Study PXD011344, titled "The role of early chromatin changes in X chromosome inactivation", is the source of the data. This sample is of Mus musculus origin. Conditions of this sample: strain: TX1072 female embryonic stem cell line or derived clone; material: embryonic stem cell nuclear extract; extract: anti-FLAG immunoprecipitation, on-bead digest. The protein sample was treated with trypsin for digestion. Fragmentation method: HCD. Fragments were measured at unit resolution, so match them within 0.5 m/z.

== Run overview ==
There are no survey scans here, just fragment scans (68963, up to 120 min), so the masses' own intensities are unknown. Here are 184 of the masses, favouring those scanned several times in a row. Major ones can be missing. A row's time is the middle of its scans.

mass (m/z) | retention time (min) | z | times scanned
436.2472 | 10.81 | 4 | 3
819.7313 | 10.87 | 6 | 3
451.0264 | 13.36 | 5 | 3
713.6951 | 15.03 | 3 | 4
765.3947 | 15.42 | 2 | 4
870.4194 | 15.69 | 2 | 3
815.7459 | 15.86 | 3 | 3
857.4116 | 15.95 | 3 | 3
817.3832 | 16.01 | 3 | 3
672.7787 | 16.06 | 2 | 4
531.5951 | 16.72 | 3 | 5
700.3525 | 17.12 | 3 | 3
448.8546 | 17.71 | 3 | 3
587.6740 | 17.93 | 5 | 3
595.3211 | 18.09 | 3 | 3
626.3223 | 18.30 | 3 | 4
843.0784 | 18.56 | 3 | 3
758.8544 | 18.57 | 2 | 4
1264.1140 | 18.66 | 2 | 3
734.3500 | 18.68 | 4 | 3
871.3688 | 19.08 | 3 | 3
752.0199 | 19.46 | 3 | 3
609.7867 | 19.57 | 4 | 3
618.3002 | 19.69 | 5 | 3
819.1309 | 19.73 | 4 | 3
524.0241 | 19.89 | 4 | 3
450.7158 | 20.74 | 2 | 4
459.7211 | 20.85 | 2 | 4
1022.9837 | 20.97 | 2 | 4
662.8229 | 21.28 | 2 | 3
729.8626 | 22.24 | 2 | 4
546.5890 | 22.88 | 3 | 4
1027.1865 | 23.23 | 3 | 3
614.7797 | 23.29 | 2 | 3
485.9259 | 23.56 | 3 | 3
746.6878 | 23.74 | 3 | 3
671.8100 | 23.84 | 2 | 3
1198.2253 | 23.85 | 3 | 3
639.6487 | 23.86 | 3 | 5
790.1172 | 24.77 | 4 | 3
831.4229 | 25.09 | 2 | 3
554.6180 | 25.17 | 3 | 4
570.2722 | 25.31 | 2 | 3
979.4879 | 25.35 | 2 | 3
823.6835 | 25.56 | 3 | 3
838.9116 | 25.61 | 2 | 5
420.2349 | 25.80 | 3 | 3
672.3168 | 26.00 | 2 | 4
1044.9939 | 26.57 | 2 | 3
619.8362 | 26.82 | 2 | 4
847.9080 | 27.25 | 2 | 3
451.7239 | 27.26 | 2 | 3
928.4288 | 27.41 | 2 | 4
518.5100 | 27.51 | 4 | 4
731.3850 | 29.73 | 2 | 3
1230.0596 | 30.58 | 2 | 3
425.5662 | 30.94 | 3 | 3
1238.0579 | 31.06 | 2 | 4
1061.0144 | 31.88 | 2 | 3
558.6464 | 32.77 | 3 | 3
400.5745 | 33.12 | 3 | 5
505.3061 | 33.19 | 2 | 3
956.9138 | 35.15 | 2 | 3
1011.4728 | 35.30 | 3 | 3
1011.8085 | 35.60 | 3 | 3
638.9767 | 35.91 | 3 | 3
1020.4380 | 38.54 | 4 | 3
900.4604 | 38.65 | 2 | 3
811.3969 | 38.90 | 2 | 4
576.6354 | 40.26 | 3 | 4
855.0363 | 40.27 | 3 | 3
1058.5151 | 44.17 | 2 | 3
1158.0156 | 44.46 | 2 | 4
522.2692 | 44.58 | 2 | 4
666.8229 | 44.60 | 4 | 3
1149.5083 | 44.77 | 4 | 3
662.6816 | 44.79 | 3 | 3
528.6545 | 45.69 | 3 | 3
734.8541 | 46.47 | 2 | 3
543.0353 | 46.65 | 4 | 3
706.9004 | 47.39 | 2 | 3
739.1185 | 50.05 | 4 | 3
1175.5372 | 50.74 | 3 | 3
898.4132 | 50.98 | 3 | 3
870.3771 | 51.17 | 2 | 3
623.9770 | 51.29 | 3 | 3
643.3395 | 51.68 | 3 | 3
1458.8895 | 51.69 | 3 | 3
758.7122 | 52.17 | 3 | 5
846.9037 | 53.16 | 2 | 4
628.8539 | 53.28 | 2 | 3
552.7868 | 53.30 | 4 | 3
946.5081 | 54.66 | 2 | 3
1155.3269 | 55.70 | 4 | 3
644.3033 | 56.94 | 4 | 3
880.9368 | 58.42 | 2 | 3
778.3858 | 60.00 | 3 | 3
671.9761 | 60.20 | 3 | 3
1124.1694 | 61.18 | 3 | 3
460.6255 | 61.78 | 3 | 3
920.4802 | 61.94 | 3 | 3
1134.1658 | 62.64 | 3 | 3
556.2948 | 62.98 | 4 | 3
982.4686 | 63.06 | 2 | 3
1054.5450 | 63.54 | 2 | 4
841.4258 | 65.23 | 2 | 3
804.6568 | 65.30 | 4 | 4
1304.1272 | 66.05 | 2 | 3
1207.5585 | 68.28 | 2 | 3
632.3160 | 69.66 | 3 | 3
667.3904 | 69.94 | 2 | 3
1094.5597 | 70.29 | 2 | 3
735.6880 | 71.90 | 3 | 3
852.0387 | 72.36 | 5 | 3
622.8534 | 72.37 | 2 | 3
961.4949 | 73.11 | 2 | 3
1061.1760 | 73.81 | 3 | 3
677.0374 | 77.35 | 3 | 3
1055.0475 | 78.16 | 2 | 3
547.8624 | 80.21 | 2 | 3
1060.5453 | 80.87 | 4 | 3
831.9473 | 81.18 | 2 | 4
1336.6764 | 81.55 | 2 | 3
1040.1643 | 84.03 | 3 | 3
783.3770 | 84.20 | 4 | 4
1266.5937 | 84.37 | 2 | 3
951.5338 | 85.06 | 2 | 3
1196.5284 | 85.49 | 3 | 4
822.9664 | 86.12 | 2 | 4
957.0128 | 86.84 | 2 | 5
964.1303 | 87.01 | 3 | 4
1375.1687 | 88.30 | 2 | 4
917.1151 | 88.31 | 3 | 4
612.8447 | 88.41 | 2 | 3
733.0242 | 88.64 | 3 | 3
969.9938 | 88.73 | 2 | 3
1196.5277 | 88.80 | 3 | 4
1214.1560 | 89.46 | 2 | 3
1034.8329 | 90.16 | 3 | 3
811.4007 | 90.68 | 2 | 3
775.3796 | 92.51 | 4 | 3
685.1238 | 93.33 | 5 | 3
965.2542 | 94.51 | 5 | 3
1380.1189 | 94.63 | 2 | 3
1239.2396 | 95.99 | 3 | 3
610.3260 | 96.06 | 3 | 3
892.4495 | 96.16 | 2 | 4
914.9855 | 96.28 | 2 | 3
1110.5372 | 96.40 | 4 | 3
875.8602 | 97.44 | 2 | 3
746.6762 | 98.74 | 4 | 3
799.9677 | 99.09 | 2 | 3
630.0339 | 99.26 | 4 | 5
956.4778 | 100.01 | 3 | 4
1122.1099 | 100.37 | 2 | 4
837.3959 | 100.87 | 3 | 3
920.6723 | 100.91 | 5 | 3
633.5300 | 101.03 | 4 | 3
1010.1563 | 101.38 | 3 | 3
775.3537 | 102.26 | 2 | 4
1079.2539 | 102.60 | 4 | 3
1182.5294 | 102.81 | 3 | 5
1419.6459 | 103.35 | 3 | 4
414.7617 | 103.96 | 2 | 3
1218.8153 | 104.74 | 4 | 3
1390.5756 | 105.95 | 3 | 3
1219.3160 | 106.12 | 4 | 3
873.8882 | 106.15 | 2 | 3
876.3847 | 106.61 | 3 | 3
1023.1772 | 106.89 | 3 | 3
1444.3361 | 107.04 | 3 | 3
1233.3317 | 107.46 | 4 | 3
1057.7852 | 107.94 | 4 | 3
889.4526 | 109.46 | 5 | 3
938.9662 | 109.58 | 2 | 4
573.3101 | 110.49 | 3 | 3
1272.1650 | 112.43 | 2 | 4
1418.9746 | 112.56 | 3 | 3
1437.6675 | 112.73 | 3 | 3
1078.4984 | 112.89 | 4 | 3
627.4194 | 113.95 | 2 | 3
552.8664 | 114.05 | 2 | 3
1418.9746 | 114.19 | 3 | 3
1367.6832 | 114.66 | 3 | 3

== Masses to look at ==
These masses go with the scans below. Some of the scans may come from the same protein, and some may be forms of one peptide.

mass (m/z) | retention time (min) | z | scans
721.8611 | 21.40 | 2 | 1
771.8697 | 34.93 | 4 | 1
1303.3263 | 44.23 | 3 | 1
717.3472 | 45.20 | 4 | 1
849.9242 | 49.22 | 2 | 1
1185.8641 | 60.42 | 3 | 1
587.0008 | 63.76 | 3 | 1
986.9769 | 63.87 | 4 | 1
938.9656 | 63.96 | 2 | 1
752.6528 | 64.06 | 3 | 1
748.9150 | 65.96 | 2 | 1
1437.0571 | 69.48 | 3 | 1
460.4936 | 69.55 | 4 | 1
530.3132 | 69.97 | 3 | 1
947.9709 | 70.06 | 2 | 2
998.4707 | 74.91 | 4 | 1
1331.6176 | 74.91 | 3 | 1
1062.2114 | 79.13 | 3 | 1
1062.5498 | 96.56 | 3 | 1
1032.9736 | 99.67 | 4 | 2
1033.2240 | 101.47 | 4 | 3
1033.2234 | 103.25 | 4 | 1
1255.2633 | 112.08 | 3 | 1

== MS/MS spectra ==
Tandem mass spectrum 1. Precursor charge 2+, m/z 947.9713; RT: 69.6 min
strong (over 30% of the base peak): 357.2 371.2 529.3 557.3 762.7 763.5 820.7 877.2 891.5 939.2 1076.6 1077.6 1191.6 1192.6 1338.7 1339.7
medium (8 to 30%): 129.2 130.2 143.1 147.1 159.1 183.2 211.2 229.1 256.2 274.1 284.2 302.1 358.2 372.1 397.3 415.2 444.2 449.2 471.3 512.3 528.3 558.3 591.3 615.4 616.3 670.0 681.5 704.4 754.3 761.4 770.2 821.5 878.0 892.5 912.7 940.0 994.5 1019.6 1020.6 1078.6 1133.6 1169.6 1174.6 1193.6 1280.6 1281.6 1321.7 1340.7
Peaks accounted for:
147.1	y_1
357.2	y_3
471.3	y_4
528.3	y_5
615.4	y_6
891.5	y_8
1019.6	y_9
1076.6	y_10
1191.6	y_11
1338.7	y_12
670.0	y_12(2+)
762.7	y_13(2+)
820.7	y_14(2+)
877.2	y_15(2+)
912.7	y_16(2+)
143.1	b_2
256.2	b_3
371.2	b_4
557.3	b_5
704.4	b_6
1133.6	b_10
1280.6	b_11
129.2	y_1-H2O
130.2	y_1-NH3
1321.7	y_12-NH3
529.3	a_5
939.2	p-H2O(2+)
159.1	Imm-W
358.2	y_3 M+1
372.1	b_4 M+1
558.3	b_5 M+1
616.3	y_6 M+1
892.5	y_8 M+1
1020.6	y_9 M+1
1077.6	y_10 M+1
1192.6	y_11 M+1
1339.7	y_12 M+1
Rank 1: AAIDWFDGKEFSGNPIK
Estimated confidence: near certain
Alternatives: none
Source protein: RNA-binding protein FUS (Fus, P56959)

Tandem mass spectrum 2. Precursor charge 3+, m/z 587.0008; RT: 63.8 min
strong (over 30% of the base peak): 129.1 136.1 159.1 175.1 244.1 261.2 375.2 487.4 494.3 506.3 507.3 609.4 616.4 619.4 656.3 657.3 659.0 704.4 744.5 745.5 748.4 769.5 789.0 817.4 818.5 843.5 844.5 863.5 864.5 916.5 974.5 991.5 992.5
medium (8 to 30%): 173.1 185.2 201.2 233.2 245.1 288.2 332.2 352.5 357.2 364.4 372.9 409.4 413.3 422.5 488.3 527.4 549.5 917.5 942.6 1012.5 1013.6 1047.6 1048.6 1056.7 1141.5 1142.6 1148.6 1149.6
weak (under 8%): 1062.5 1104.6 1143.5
Peaks accounted for:
487.4	y_4
616.4	y_5
744.5	y_6
372.9	y_6(2+)
843.5	y_7
422.5	y_7(2+)
942.6	y_8
549.5	y_14(3+)
494.3	b_4
704.4	b_6
817.4	b_7
409.4	b_7(2+)
916.5	b_8
413.3	y_7-H2O(2+)
233.2	b_2-H2O
745.5	y_6 M+1
844.5	y_7 M+1
917.5	b_8 M+1
Rank 1: (+42.01)-AHDQPLLVVQEALRK
Estimated confidence: near certain
Alternatives: none
Source protein: AFG2-interacting ribosome maturation factor (Airim, Q499E6)

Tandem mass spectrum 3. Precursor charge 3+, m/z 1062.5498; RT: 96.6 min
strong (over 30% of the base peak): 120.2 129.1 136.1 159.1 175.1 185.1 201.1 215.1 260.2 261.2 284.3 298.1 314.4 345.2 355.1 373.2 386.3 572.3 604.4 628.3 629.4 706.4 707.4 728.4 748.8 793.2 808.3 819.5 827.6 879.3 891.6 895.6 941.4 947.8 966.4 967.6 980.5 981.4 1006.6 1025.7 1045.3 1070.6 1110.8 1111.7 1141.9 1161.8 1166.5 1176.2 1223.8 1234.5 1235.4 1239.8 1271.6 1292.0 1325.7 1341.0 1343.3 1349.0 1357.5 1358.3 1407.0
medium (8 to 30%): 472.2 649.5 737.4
Peaks accounted for:
175.1	y_1
345.2	y_3
827.6	y_8
1407.0	y_26(2+)
260.2	b_3
373.2	b_4
706.4	b_7
819.5	b_8
966.4	b_18(2+)
1271.6	b_24(2+)
947.8	b_27(3+)
136.1	Imm-Y
707.4	b_7 M+1
Rank 1: SGDIPVHLETMEPGAMYCVKAQALVKAIGR picked at isotope +1
Estimated confidence: toss-up
Alternatives: none
Source protein: Interleukin 20 receptor beta (Il20rb, E9Q9A6), if the peptide is right

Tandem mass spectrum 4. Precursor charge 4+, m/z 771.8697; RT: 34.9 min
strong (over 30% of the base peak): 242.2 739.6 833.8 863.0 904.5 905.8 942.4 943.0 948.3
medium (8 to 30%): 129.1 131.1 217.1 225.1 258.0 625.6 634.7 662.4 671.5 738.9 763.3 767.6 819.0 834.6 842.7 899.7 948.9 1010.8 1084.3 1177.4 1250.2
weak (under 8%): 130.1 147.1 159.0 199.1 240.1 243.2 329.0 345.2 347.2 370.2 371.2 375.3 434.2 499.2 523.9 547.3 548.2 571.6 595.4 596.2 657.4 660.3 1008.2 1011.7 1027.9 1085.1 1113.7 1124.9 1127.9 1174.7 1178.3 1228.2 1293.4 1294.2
Peaks accounted for:
147.1	y_1
347.2	y_3
595.4	y_5
942.4	y_17(2+)
1010.8	y_18(2+)
1250.2	y_22(2+)
833.8	y_22(3+)
863.0	y_23(3+)
905.8	y_24(3+)
242.2	b_2
370.2	b_3
499.2	b_4
129.1	y_1-H2O
258.0	y_2-H2O
767.6	p-H2O(4+)
Rank 1: LQQESPFSFHGN(+0.98)KAEDTSEKVEFTAEK
Estimated confidence: toss-up
Alternatives: LQQESPFSFHGNKAEDTSEKVEFTAEK picked at isotope +1 (long shot)
Source protein: Nuclear pore complex protein Nup50 (Nup50, Q9JIH2)

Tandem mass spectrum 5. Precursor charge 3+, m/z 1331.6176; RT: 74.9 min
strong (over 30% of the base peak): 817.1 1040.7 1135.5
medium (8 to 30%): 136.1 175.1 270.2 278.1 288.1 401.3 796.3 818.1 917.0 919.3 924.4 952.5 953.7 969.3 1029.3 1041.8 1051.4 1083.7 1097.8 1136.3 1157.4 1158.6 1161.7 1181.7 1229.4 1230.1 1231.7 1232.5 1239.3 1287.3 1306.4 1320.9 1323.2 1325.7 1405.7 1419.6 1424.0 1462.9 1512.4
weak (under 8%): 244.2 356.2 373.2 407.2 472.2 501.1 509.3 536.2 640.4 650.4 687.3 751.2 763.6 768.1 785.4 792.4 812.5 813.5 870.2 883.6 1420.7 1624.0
Peaks accounted for:
175.1	y_1
817.1	y_13(2+)
1229.4	y_21(2+)
1287.3	y_22(2+)
1462.9	y_25(2+)
1512.4	y_26(2+)
278.1	b_2
407.2	b_3
536.2	b_4
650.4	b_5
813.5	b_6
870.2	b_7
969.3	b_8
1419.6	b_12
768.1	b_13(2+)
1405.7	y_11-H2O
796.3	b_6-NH3
1051.4	b_9-NH3
136.1	Imm-Y
1420.7	b_12 M+1
Rank 1: YNEENYGVVSTYDSSLSSYTVPLERDN(+0.98)SEEFLKR picked at isotope +1
Estimated confidence: very likely
Alternatives: none
Source protein: Ataxin-2 (Atxn2, O70305)

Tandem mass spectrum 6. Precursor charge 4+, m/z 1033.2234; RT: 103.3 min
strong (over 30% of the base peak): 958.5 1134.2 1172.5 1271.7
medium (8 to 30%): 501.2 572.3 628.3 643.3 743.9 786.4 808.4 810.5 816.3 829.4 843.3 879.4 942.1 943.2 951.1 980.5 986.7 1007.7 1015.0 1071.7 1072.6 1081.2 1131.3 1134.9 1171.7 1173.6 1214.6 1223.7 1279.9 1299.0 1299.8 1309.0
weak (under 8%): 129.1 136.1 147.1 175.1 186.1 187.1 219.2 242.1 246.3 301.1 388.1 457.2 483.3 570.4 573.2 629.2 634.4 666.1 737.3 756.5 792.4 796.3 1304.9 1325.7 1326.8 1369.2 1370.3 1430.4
Peaks accounted for:
147.1	y_1
457.2	y_3
572.3	y_4
643.3	y_5
829.4	y_7
958.5	y_8
1071.7	y_9
1172.5	y_10
1271.7	y_11
301.1	b_3
388.1	b_4
796.3	b_7
628.3	b_11(2+)
951.1	b_17(2+)
1007.7	b_18(2+)
1081.2	b_19(2+)
986.7	b_27(3+)
129.1	y_1-H2O
786.4	b_14(2+) or y_14(2+)
843.3	b_15(2+) or y_15(2+)
1279.9	y_23(2+) or b_23(2+)
136.1	Imm-Y
573.2	y_4 M+1
1072.6	y_9 M+1
1173.6	y_10 M+1
Rank 1: DQGSRHDSEQDNSDNNTIFVQGLGENVTIESVADYFK picked at isotope +1
Estimated confidence: toss-up
Alternatives: DQGSRHDSEQDN(+0.98)SDNNTIFVQGLGENVTIESVADYFK (long shot); DQGSRHDSEQDNSDN(+0.98)NTIFVQGLGENVTIESVADYFK (long shot); DQGSRHDSEQDNSDNN(+0.98)TIFVQGLGENVTIESVADYFK (long shot)
Source protein: RNA-binding protein FUS (Fus, P56959)

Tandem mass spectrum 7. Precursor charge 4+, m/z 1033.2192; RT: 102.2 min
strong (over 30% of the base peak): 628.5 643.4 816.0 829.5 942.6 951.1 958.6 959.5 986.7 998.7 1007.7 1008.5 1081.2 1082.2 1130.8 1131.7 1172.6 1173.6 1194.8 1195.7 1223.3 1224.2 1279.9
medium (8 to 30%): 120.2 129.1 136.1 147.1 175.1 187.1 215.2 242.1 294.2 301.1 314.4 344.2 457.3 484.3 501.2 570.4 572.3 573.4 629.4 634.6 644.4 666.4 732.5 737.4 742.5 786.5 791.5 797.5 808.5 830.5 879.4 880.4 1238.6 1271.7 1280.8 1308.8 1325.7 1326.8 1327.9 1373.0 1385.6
Peaks accounted for:
147.1	y_1
294.2	y_2
457.3	y_3
572.3	y_4
643.4	y_5
742.5	y_6
829.5	y_7
958.6	y_8
1172.6	y_10
1271.7	y_11
301.1	b_3
628.5	b_11(2+)
1007.7	b_18(2+)
1308.8	b_24(2+)
129.1	y_1-H2O
1238.6	b_11-NH3
786.5	b_14(2+) or y_14(2+)
120.2	Imm-F
136.1	Imm-Y
573.4	y_4 M+1
644.4	y_5 M+1
830.5	y_7 M+1
959.5	y_8 M+1
1173.6	y_10 M+1
Rank 1: DQGSRHDSEQDNSDN(+0.98)NTIFVQGLGENVTIESVADYFK
Estimated confidence: long shot
Alternatives: DQGSRHDSEQDN(+0.98)SDNNTIFVQGLGENVTIESVADYFK (long shot); DQGSRHDSEQ(+0.98)DNSDNNTIFVQGLGENVTIESVADYFK (long shot); DQGSRHDSEQDNSDNN(+0.98)TIFVQGLGENVTIESVADYFK (long shot)
Source protein: RNA-binding protein FUS (Fus, P56959), if the peptide is right

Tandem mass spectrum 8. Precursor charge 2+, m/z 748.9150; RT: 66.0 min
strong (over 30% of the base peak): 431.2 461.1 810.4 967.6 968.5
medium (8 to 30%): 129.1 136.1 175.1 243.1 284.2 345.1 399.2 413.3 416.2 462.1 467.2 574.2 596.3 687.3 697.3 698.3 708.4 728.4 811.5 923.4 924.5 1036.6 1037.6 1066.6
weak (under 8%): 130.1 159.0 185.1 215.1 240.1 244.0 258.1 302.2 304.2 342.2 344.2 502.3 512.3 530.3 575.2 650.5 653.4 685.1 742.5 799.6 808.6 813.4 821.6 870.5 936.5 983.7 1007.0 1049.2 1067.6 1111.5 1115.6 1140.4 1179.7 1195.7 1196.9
Peaks accounted for:
728.4	y_6
799.6	y_7
870.5	y_8
967.6	y_9
1066.6	y_10
1195.7	y_11
302.2	b_3
431.2	b_4
530.3	b_5
129.1	y_1-H2O
243.1	y_2-NH3
284.2	b_3-H2O
413.3	b_4-H2O
512.3	b_5-H2O
968.5	y_9 M+1
1067.6	y_10 M+1
1196.9	y_11 M+1
Rank 1: STIEVPAAPEEILK
Estimated confidence: near certain
Alternatives: none
Source protein: Rho GTPase-activating protein 7 (Dlc1, Q9R0Z9)

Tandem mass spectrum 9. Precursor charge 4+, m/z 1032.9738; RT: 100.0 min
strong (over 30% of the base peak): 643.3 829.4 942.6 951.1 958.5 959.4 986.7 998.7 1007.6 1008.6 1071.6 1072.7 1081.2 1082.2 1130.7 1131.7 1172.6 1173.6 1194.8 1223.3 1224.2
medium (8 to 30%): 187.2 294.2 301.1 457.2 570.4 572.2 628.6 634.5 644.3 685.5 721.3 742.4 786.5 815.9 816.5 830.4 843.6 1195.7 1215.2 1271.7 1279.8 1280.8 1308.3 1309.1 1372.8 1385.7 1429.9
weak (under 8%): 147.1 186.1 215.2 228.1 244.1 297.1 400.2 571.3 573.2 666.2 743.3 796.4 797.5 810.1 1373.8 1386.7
Peaks accounted for:
147.1	y_1
294.2	y_2
457.2	y_3
572.2	y_4
643.3	y_5
742.4	y_6
829.4	y_7
958.5	y_8
1071.6	y_9
1172.6	y_10
1271.7	y_11
1385.7	y_12
244.1	b_2
301.1	b_3
796.4	b_7
628.6	b_11(2+)
685.5	b_12(2+)
843.6	b_15(2+)
951.1	b_17(2+)
1007.6	b_18(2+)
1081.2	b_19(2+)
721.3	b_19(3+)
1130.7	b_20(2+)
1194.8	b_21(2+)
815.9	b_22(3+)
1308.3	b_24(2+)
1372.8	b_25(2+)
1429.9	b_26(2+)
986.7	b_27(3+)
786.5	b_14(2+) or y_14(2+)
1279.8	y_23(2+) or b_23(2+)
573.2	y_4 M+1
644.3	y_5 M+1
743.3	y_6 M+1
830.4	y_7 M+1
959.4	y_8 M+1
1173.6	y_10 M+1
1386.7	y_12 M+1
Rank 1: DQGSRHDSEQDNSDNNTIFVQGLGENVTIESVADYFK
Estimated confidence: near certain
Alternatives: none
Source protein: RNA-binding protein FUS (Fus, P56959)

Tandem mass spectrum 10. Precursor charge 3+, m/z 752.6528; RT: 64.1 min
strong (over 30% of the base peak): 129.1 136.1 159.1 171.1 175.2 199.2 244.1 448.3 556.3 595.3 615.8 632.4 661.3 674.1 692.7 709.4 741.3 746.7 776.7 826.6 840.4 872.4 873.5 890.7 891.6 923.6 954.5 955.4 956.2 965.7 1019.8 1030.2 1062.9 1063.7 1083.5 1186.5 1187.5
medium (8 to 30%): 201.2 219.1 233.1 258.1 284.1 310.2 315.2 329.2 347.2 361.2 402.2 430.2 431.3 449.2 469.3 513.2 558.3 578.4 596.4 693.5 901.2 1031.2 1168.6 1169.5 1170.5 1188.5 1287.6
Peaks accounted for:
175.2	y_1
361.2	y_2
448.3	y_3
595.3	y_4
709.4	y_5
840.4	y_6
954.5	y_7
1083.5	y_8
1186.5	y_9
1287.6	y_10
692.7	y_11(2+)
129.1	b_2
244.1	b_3
430.2	b_4
558.3	b_5
661.3	b_6
872.4	b_8
1169.5	y_9-NH3
578.4	b_11-H2O(2+)
402.2	a_4
746.7	p-H2O(3+)
159.1	Imm-W
596.4	y_4 M+1
873.5	b_8 M+1
1170.5	y_9-NH3 M+1
1187.5	y_9 M+1
Rank 1: AGDWKCPNPTCENMNFSWR
Estimated confidence: near certain
Alternatives: none
Source protein: RNA-binding protein FUS (Fus, P56959)

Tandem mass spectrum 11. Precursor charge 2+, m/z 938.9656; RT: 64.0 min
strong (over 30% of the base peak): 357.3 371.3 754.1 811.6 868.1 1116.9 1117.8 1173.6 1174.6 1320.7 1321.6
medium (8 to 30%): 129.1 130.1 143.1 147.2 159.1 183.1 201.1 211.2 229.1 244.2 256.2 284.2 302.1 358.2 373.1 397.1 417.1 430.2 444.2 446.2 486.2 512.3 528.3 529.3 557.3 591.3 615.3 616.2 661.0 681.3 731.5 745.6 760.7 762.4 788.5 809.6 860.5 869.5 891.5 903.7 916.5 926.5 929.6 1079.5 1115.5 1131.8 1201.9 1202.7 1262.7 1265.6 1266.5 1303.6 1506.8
Against scan 1, the neutral mass is about 18.01 Da lighter. Recurring here: that scan's b_3, b_4, b_5, y_1, y_3, y_5, y_6 and y_8. Moved by the same mass, divided by the ion's charge: scan 1's b_10 to 1115.5, b_11 to 1262.7, y_11 to 1173.6, y_12 to 1320.7, y_12(2+) to 661.0.
Peaks accounted for:
147.2	y_1
357.3	y_3
528.3	y_5
615.3	y_6
762.4	y_7
891.5	y_8
1173.6	y_11
1320.7	y_12
661.0	y_12(2+)
1506.8	y_13
754.1	y_13(2+)
811.6	y_14(2+)
868.1	y_15(2+)
903.7	y_16(2+)
143.1	b_2
256.2	b_3
371.3	b_4
557.3	b_5
1115.5	b_10
1262.7	b_11
809.6	b_15(2+)
129.1	y_1-H2O
1303.6	y_12-NH3
529.3	a_5
159.1	Imm-W
358.2	y_3 M+1
1174.6	y_11 M+1
1321.6	y_12 M+1
Rank 1: AAIDWFD(-18.01)GKEFSGNPIK
Estimated confidence: likely
Alternatives: AAIDWFDGKE(-18.01)FSGNPIK (long shot)
Source protein: RNA-binding protein FUS (Fus, P56959)

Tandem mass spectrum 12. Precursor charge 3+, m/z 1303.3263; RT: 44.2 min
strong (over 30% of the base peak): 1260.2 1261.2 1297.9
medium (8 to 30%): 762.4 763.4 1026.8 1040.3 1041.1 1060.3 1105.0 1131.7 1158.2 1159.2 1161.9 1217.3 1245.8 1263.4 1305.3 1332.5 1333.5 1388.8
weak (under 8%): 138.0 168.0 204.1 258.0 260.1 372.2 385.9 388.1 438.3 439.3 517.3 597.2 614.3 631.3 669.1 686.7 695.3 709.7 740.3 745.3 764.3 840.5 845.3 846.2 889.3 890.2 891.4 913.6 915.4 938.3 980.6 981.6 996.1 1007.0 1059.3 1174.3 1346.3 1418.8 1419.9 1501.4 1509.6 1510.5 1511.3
Peaks accounted for:
438.3	y_4
913.6	y_8
1418.8	y_13
1040.3	y_18(2+)
1105.0	y_19(2+)
1332.5	y_23(2+)
1509.6	y_26(2+)
260.1	b_2
388.1	b_3
517.3	b_4
631.3	b_5
762.4	b_6
740.3	y_6-NH3
614.3	b_5-NH3
745.3	b_6-NH3
1419.9	y_13 M+1
Rank 1: MQQENMKPQEQLTLEPYERDHAVVVGVYRPPPK picked at isotope +1
Estimated confidence: long shot
Alternatives: none
Source protein: rRNA 2'-O-methyltransferase fibrillarin (Fbl, P35550), if the peptide is right

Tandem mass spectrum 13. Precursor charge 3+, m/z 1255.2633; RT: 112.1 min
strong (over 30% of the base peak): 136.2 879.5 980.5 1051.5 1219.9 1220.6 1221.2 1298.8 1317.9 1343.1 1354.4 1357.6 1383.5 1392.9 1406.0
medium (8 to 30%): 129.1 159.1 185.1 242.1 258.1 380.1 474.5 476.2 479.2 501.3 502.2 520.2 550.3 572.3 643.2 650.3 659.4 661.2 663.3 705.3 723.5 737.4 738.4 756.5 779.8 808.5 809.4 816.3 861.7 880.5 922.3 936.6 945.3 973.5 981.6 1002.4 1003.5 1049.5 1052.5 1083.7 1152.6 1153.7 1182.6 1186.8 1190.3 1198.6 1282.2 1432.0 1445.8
Peaks accounted for: none
Rank 1: unknown

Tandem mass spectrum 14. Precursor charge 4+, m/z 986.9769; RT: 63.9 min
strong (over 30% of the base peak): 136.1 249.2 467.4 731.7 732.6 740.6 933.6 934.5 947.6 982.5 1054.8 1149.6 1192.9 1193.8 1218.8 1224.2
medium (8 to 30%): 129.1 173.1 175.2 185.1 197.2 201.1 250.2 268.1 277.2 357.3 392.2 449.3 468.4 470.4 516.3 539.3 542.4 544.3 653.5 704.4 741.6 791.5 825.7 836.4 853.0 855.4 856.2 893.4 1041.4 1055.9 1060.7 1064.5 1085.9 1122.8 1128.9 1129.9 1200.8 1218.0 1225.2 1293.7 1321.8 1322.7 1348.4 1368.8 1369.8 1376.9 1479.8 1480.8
Peaks accounted for:
392.2	y_4
539.3	y_5
836.4	y_8
933.6	y_9
467.4	y_9(2+)
1041.4	y_20(2+)
1192.9	y_23(2+)
1085.9	y_32(3+)
1128.9	y_33(3+)
277.2	b_2
449.3	b_4
947.6	b_8
1060.7	b_9
1348.4	b_26(2+)
1376.9	b_27(2+)
129.1	y_1-H2O
544.3	b_5-H2O
249.2	a_2
791.5	a_7
1321.8	y_27(2+) or y_13
982.5	p-H2O(4+)
136.1	Imm-Y
934.5	y_9 M+1
Rank 1: YLATIEKQLENGGGSSSESQTDRATAGMEPPSLFGSTK
Estimated confidence: very likely
Alternatives: none
Source protein: Nuclear pore complex protein Nup50 (Nup50, Q9JIH2)

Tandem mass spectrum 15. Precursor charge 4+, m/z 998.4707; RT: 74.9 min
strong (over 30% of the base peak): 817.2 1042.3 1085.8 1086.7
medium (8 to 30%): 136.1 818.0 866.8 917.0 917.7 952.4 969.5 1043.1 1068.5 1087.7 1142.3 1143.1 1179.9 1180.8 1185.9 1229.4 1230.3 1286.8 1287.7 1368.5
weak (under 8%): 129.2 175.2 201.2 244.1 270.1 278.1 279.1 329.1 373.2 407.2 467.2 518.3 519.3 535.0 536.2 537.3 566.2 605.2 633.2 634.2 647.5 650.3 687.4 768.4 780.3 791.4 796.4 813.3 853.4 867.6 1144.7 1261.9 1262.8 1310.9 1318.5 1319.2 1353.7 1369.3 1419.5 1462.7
Peaks accounted for:
175.2	y_1
647.5	y_10(2+)
817.2	y_13(2+)
866.8	y_14(2+)
917.0	y_15(2+)
1042.3	y_17(2+)
1085.8	y_18(2+)
1142.3	y_19(2+)
1185.9	y_20(2+)
1229.4	y_21(2+)
1286.8	y_22(2+)
1368.5	y_23(2+)
278.1	b_2
407.2	b_3
536.2	b_4
650.3	b_5
813.3	b_6
969.5	b_8
1068.5	b_9
1419.5	b_12
1179.9	b_21(2+)
633.2	b_5-NH3
796.4	b_6-NH3
853.4	b_7-NH3
952.4	b_8-NH3
136.1	Imm-Y
537.3	b_4 M+1
Rank 1: YNEENYGVVSTYDSSLSSYTVPLERDNSEEFLKR
Estimated confidence: near certain
Alternatives: none
Source protein: Ataxin-2 (Atxn2, O70305)

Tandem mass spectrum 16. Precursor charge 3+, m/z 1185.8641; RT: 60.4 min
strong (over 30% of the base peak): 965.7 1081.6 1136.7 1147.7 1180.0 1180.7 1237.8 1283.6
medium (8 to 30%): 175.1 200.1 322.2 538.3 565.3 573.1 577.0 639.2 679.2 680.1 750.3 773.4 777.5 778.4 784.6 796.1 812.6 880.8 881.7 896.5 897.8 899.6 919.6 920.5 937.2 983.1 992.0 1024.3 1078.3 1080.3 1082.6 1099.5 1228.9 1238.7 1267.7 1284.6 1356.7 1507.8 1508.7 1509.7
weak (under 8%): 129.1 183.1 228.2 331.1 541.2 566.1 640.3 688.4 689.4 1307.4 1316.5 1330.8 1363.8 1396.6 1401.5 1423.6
Peaks accounted for:
175.1	y_1
322.2	y_2
538.3	y_4
639.2	y_5
896.5	y_7
1024.3	y_8
1081.6	y_9
1267.7	y_11
1396.6	y_12
937.2	y_17(2+)
965.7	y_18(2+)
1147.7	y_33(3+)
573.1	b_4
773.4	b_6
1099.5	b_10
1283.6	b_12
1180.7	b_24(2+)
1237.8	b_25(2+)
1330.8	b_27(2+)
1423.6	b_28(2+)
796.1	y_14(2+) or y_23(3+)
1136.7	y_22(2+) or b_23-NH3(2+)
1228.9	y_24(2+) or b_25-H2O(2+)
1180.0	p-H2O(3+)
1082.6	y_9 M+1
1284.6	b_12 M+1
Rank 1: DRWDEAGPATALPSSAGPGQ(+0.98)GHEADGQWATSEFR
Estimated confidence: likely
Alternatives: none
Source protein: Death-inducer obliterator 1 (Dido1, Q8C9B9), if the peptide is right

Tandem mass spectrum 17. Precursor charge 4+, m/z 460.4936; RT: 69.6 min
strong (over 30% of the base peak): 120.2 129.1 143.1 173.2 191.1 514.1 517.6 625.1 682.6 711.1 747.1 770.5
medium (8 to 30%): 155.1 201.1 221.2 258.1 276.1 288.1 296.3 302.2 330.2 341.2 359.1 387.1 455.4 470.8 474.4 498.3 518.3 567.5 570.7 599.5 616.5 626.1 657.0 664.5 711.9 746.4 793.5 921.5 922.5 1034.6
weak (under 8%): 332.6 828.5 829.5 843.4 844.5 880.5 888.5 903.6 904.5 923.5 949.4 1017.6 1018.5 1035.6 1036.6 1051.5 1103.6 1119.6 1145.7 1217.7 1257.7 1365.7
Peaks accounted for:
276.1	y_2
664.5	y_5
332.6	y_5(2+)
793.5	y_6
921.5	y_7
1034.6	y_8
567.5	y_9(2+)
625.1	y_10(2+)
682.6	y_11(2+)
455.4	y_11(3+)
711.1	y_12(2+)
474.4	y_12(3+)
746.4	y_13(2+)
498.3	y_13(3+)
570.7	y_15(3+)
201.1	b_2
296.3	b_6(2+)
129.1	y_1-H2O
258.1	y_2-H2O
387.1	y_3-NH3
903.6	y_7-H2O
904.5	y_7-NH3
1017.6	y_8-NH3
330.2	b_3-H2O
173.2	a_2
517.6	y_4 or y_8(2+)
120.2	Imm-F
1018.5	y_8-NH3 M+1
1035.6	y_8 M+1
Rank 1: EAFAGDDVIKEFLKEK
Estimated confidence: near certain
Alternatives: none
Source protein: U3 small nucleolar RNA-associated protein 14 homolog A (Utp14a, Q640M1)

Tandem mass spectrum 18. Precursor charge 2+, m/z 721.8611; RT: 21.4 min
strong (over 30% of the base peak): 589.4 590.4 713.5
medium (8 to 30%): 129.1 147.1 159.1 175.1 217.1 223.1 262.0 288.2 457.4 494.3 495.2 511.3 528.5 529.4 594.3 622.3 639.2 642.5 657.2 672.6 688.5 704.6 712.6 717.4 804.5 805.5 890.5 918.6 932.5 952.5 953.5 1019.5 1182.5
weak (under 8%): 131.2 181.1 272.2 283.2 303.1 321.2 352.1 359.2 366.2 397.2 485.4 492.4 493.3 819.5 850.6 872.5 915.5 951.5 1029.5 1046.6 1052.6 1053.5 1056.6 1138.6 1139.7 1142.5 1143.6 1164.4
Peaks accounted for:
175.1	y_1
288.2	y_2
492.4	y_4
589.4	y_5
717.4	y_6
359.2	y_6(2+)
804.5	y_7
932.5	y_8
1046.6	y_9
283.2	b_3
397.2	b_4
511.3	b_5
639.2	b_6
951.5	b_9
915.5	y_8-NH3
1029.5	y_9-NH3
1142.5	y_10-H2O
1143.6	y_10-NH3
493.3	b_5-H2O
494.3	b_5-NH3
622.3	b_6-NH3
1138.6	b_11-NH3
495.2	b_5-NH3 M+1
590.4	y_5 M+1
805.5	y_7 M+1
Rank 1: (-17.03)-QGNNNQSKPGFLR
Estimated confidence: near certain
Alternatives: none
Source protein: RNA-binding protein 27 (Rbm27, Q5SFM8)

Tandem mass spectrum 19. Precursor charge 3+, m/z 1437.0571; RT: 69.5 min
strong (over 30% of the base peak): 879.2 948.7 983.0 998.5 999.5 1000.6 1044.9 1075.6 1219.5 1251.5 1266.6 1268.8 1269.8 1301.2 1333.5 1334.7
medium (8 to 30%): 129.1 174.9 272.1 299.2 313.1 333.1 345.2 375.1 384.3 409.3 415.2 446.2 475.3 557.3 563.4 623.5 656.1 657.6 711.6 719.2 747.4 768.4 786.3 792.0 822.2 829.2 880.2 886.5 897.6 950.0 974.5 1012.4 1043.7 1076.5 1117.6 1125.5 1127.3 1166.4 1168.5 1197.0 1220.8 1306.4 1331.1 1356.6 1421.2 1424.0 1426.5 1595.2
Peaks accounted for: none
Rank 1: not identified

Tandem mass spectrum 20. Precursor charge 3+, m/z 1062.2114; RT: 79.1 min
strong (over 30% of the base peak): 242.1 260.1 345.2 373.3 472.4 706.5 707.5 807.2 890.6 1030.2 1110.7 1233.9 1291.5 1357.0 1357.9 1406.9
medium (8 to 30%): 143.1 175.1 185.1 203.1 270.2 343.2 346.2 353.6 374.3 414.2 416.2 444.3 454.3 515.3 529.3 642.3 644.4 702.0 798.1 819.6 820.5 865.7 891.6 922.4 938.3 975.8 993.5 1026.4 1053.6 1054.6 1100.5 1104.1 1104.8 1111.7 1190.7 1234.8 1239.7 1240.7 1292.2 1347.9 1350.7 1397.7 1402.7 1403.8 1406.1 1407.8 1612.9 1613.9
Peaks accounted for:
345.2	y_3
1357.0	y_13
1406.9	y_26(2+)
260.1	b_3
373.3	b_4
706.5	b_7
819.6	b_8
242.1	b_3-H2O
374.3	b_4 M+1
707.5	b_7 M+1
820.5	b_8 M+1
1357.9	y_13 M+1
Rank 1: SGDIPVHLETMEPGAMYCVKAQALVKAIGR
Estimated confidence: very likely
Alternatives: TTGIVMDSGDGVTHTVPIYEGYALPHAILR picked at isotope +1 (long shot)
Source protein: Interleukin 20 receptor beta (Il20rb, E9Q9A6)

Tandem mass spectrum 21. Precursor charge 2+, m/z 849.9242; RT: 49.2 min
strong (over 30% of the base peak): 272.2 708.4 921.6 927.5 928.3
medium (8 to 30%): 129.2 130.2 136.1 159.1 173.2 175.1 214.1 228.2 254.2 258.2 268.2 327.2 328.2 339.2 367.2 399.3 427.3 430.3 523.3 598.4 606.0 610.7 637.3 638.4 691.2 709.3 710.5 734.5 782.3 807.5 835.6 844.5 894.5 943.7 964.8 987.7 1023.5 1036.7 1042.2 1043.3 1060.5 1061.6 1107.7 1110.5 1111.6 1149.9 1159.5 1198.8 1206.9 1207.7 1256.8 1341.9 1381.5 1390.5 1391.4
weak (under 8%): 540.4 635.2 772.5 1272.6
Peaks accounted for:
175.1	y_1
523.3	y_4
782.3	y_7
1060.5	y_9
1159.5	y_10
1272.6	y_11
328.2	b_3
427.3	b_4
540.4	b_5
708.4	y_6-NH3
927.5	y_8-H2O
399.3	a_4
136.1	Imm-Y
709.3	y_6-NH3 M+1
928.3	y_8-H2O M+1
Rank 1: LVDVLVDYGSDPNHR
Estimated confidence: near certain
Alternatives: none
Source protein: Inactive serine/threonine-protein kinase TEX14 (Tex14, Q7M6U3)

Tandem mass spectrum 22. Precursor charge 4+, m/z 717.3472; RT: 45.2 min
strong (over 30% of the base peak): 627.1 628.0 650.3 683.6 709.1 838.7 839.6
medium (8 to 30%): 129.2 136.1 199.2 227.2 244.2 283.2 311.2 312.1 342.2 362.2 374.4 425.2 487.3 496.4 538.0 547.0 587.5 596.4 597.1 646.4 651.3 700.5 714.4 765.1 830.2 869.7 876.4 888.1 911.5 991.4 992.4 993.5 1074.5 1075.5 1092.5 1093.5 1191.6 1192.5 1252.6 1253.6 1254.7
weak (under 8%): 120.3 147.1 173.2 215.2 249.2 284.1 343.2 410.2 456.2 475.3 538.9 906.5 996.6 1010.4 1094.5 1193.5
Peaks accounted for:
147.1	y_1
244.2	y_2
646.4	y_6
911.5	y_8
1252.6	y_11
627.1	y_11(2+)
683.6	y_12(2+)
765.1	y_13(2+)
838.7	y_14(2+)
888.1	y_15(2+)
487.3	b_4
650.3	b_5
374.4	b_6(2+)
876.4	b_7
991.4	b_8
496.4	b_8(2+)
1092.5	b_9
547.0	b_9(2+)
1191.6	b_10
596.4	b_10(2+)
129.2	y_1-H2O
227.2	y_2-NH3
475.3	y_4-NH3
1074.5	b_9-H2O
120.3	Imm-F
136.1	Imm-Y
651.3	b_5 M+1
992.4	b_8 M+1
1093.5	b_9 M+1
1192.5	b_10 M+1
Rank 1: NRESYPEDTVFYIPEDHKPGTFPK
Estimated confidence: near certain
Alternatives: none
Source protein: Rho GTPase-activating protein 7 (Dlc1, Q9R0Z9)

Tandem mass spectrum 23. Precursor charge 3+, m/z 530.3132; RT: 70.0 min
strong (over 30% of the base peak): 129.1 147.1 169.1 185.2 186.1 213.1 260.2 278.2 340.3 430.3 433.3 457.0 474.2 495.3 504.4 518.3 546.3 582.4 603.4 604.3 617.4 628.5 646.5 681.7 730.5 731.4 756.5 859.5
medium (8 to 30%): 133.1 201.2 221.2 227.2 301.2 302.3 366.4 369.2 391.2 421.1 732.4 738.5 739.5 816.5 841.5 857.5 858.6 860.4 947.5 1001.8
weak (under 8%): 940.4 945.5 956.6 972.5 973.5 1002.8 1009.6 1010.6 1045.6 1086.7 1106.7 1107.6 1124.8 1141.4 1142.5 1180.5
Peaks accounted for:
147.1	y_1
278.2	y_2
391.2	y_3
504.4	y_4
617.4	y_5
730.5	y_6
858.6	y_7
433.3	b_3
546.3	b_4
603.4	b_5
731.4	b_6
859.5	b_7
972.5	b_8
260.2	y_2-H2O
841.5	b_7-H2O
129.1	a_1 or y_1-H2O
732.4	b_6 M+1
860.4	b_7 M+1
Rank 1: REFIGQQLILIMK
Estimated confidence: near certain
Alternatives: none
Source protein: Non-SMC condensin I complex, subunit G (Ncapg, E9PWG6)

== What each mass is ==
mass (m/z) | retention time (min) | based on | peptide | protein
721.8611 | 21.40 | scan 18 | (-17.03)-QGNNNQSKPGFLR | Rbm27
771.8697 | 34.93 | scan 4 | LQQESPFSFHGN(+0.98)KAEDTSEKVEFTAEK (uncertain) | Nup50
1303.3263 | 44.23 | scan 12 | MQQENMKPQEQLTLEPYERDHAVVVGVYRPPPK picked at isotope +1 (only a guess) | Fbl, if the peptide is right
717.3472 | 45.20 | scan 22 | NRESYPEDTVFYIPEDHKPGTFPK | Dlc1
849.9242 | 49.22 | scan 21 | LVDVLVDYGSDPNHR | Tex14
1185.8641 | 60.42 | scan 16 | DRWDEAGPATALPSSAGPGQ(+0.98)GHEADGQWATSEFR (uncertain) | Dido1, if the peptide is right
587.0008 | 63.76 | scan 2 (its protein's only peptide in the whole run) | (+42.01)-AHDQPLLVVQEALRK | Airim (rests on one peptide)
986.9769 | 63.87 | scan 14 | YLATIEKQLENGGGSSSESQTDRATAGMEPPSLFGSTK | Nup50
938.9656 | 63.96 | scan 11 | AAIDWFD(-18.01)GKEFSGNPIK (site uncertain) | Fus
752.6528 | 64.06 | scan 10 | AGDWKCPNPTCENMNFSWR | Fus
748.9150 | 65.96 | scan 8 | STIEVPAAPEEILK | Dlc1
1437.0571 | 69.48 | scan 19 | unlabelled | -
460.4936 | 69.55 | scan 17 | EAFAGDDVIKEFLKEK | Utp14a
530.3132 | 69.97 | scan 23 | REFIGQQLILIMK | Ncapg
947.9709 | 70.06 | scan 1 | AAIDWFDGKEFSGNPIK | Fus
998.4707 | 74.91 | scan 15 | YNEENYGVVSTYDSSLSSYTVPLERDNSEEFLKR | Atxn2
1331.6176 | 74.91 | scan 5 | YNEENYGVVSTYDSSLSSYTVPLERDN(+0.98)SEEFLKR picked at isotope +1 | Atxn2
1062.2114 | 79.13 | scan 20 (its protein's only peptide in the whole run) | SGDIPVHLETMEPGAMYCVKAQALVKAIGR | Il20rb (rests on one peptide)
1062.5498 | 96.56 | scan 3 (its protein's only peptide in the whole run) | SGDIPVHLETMEPGAMYCVKAQALVKAIGR picked at isotope +1 (uncertain) | Il20rb, if the peptide is right (rests on one peptide)
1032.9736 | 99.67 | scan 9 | DQGSRHDSEQDNSDNNTIFVQGLGENVTIESVADYFK | Fus
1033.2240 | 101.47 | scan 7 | DQGSRHDSEQDNSDN(+0.98)NTIFVQGLGENVTIESVADYFK (only a guess) | Fus, if the peptide is right
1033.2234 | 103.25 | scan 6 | DQGSRHDSEQDNSDNNTIFVQGLGENVTIESVADYFK picked at isotope +1 (modification uncertain) | Fus
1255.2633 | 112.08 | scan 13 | unlabelled | -

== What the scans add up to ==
- Scans 1, 6, 9, 10 and 11: 3 peptides of RNA-binding protein FUS (Fus, P56959). These scans cover residues 263-299, 342-358 and 416-434 of its 518 residues. Scan 7 may belong here too.
- Scans 4 and 14: 2 peptides of Nuclear pore complex protein Nup50 (Nup50, Q9JIH2). These scans cover residues 192-256 of its 466 residues.
- Scans 8 and 22: 2 peptides of Rho GTPase-activating protein 7 (Dlc1, Q9R0Z9). These scans cover residues 362-385 and 934-947 of its 1092 residues.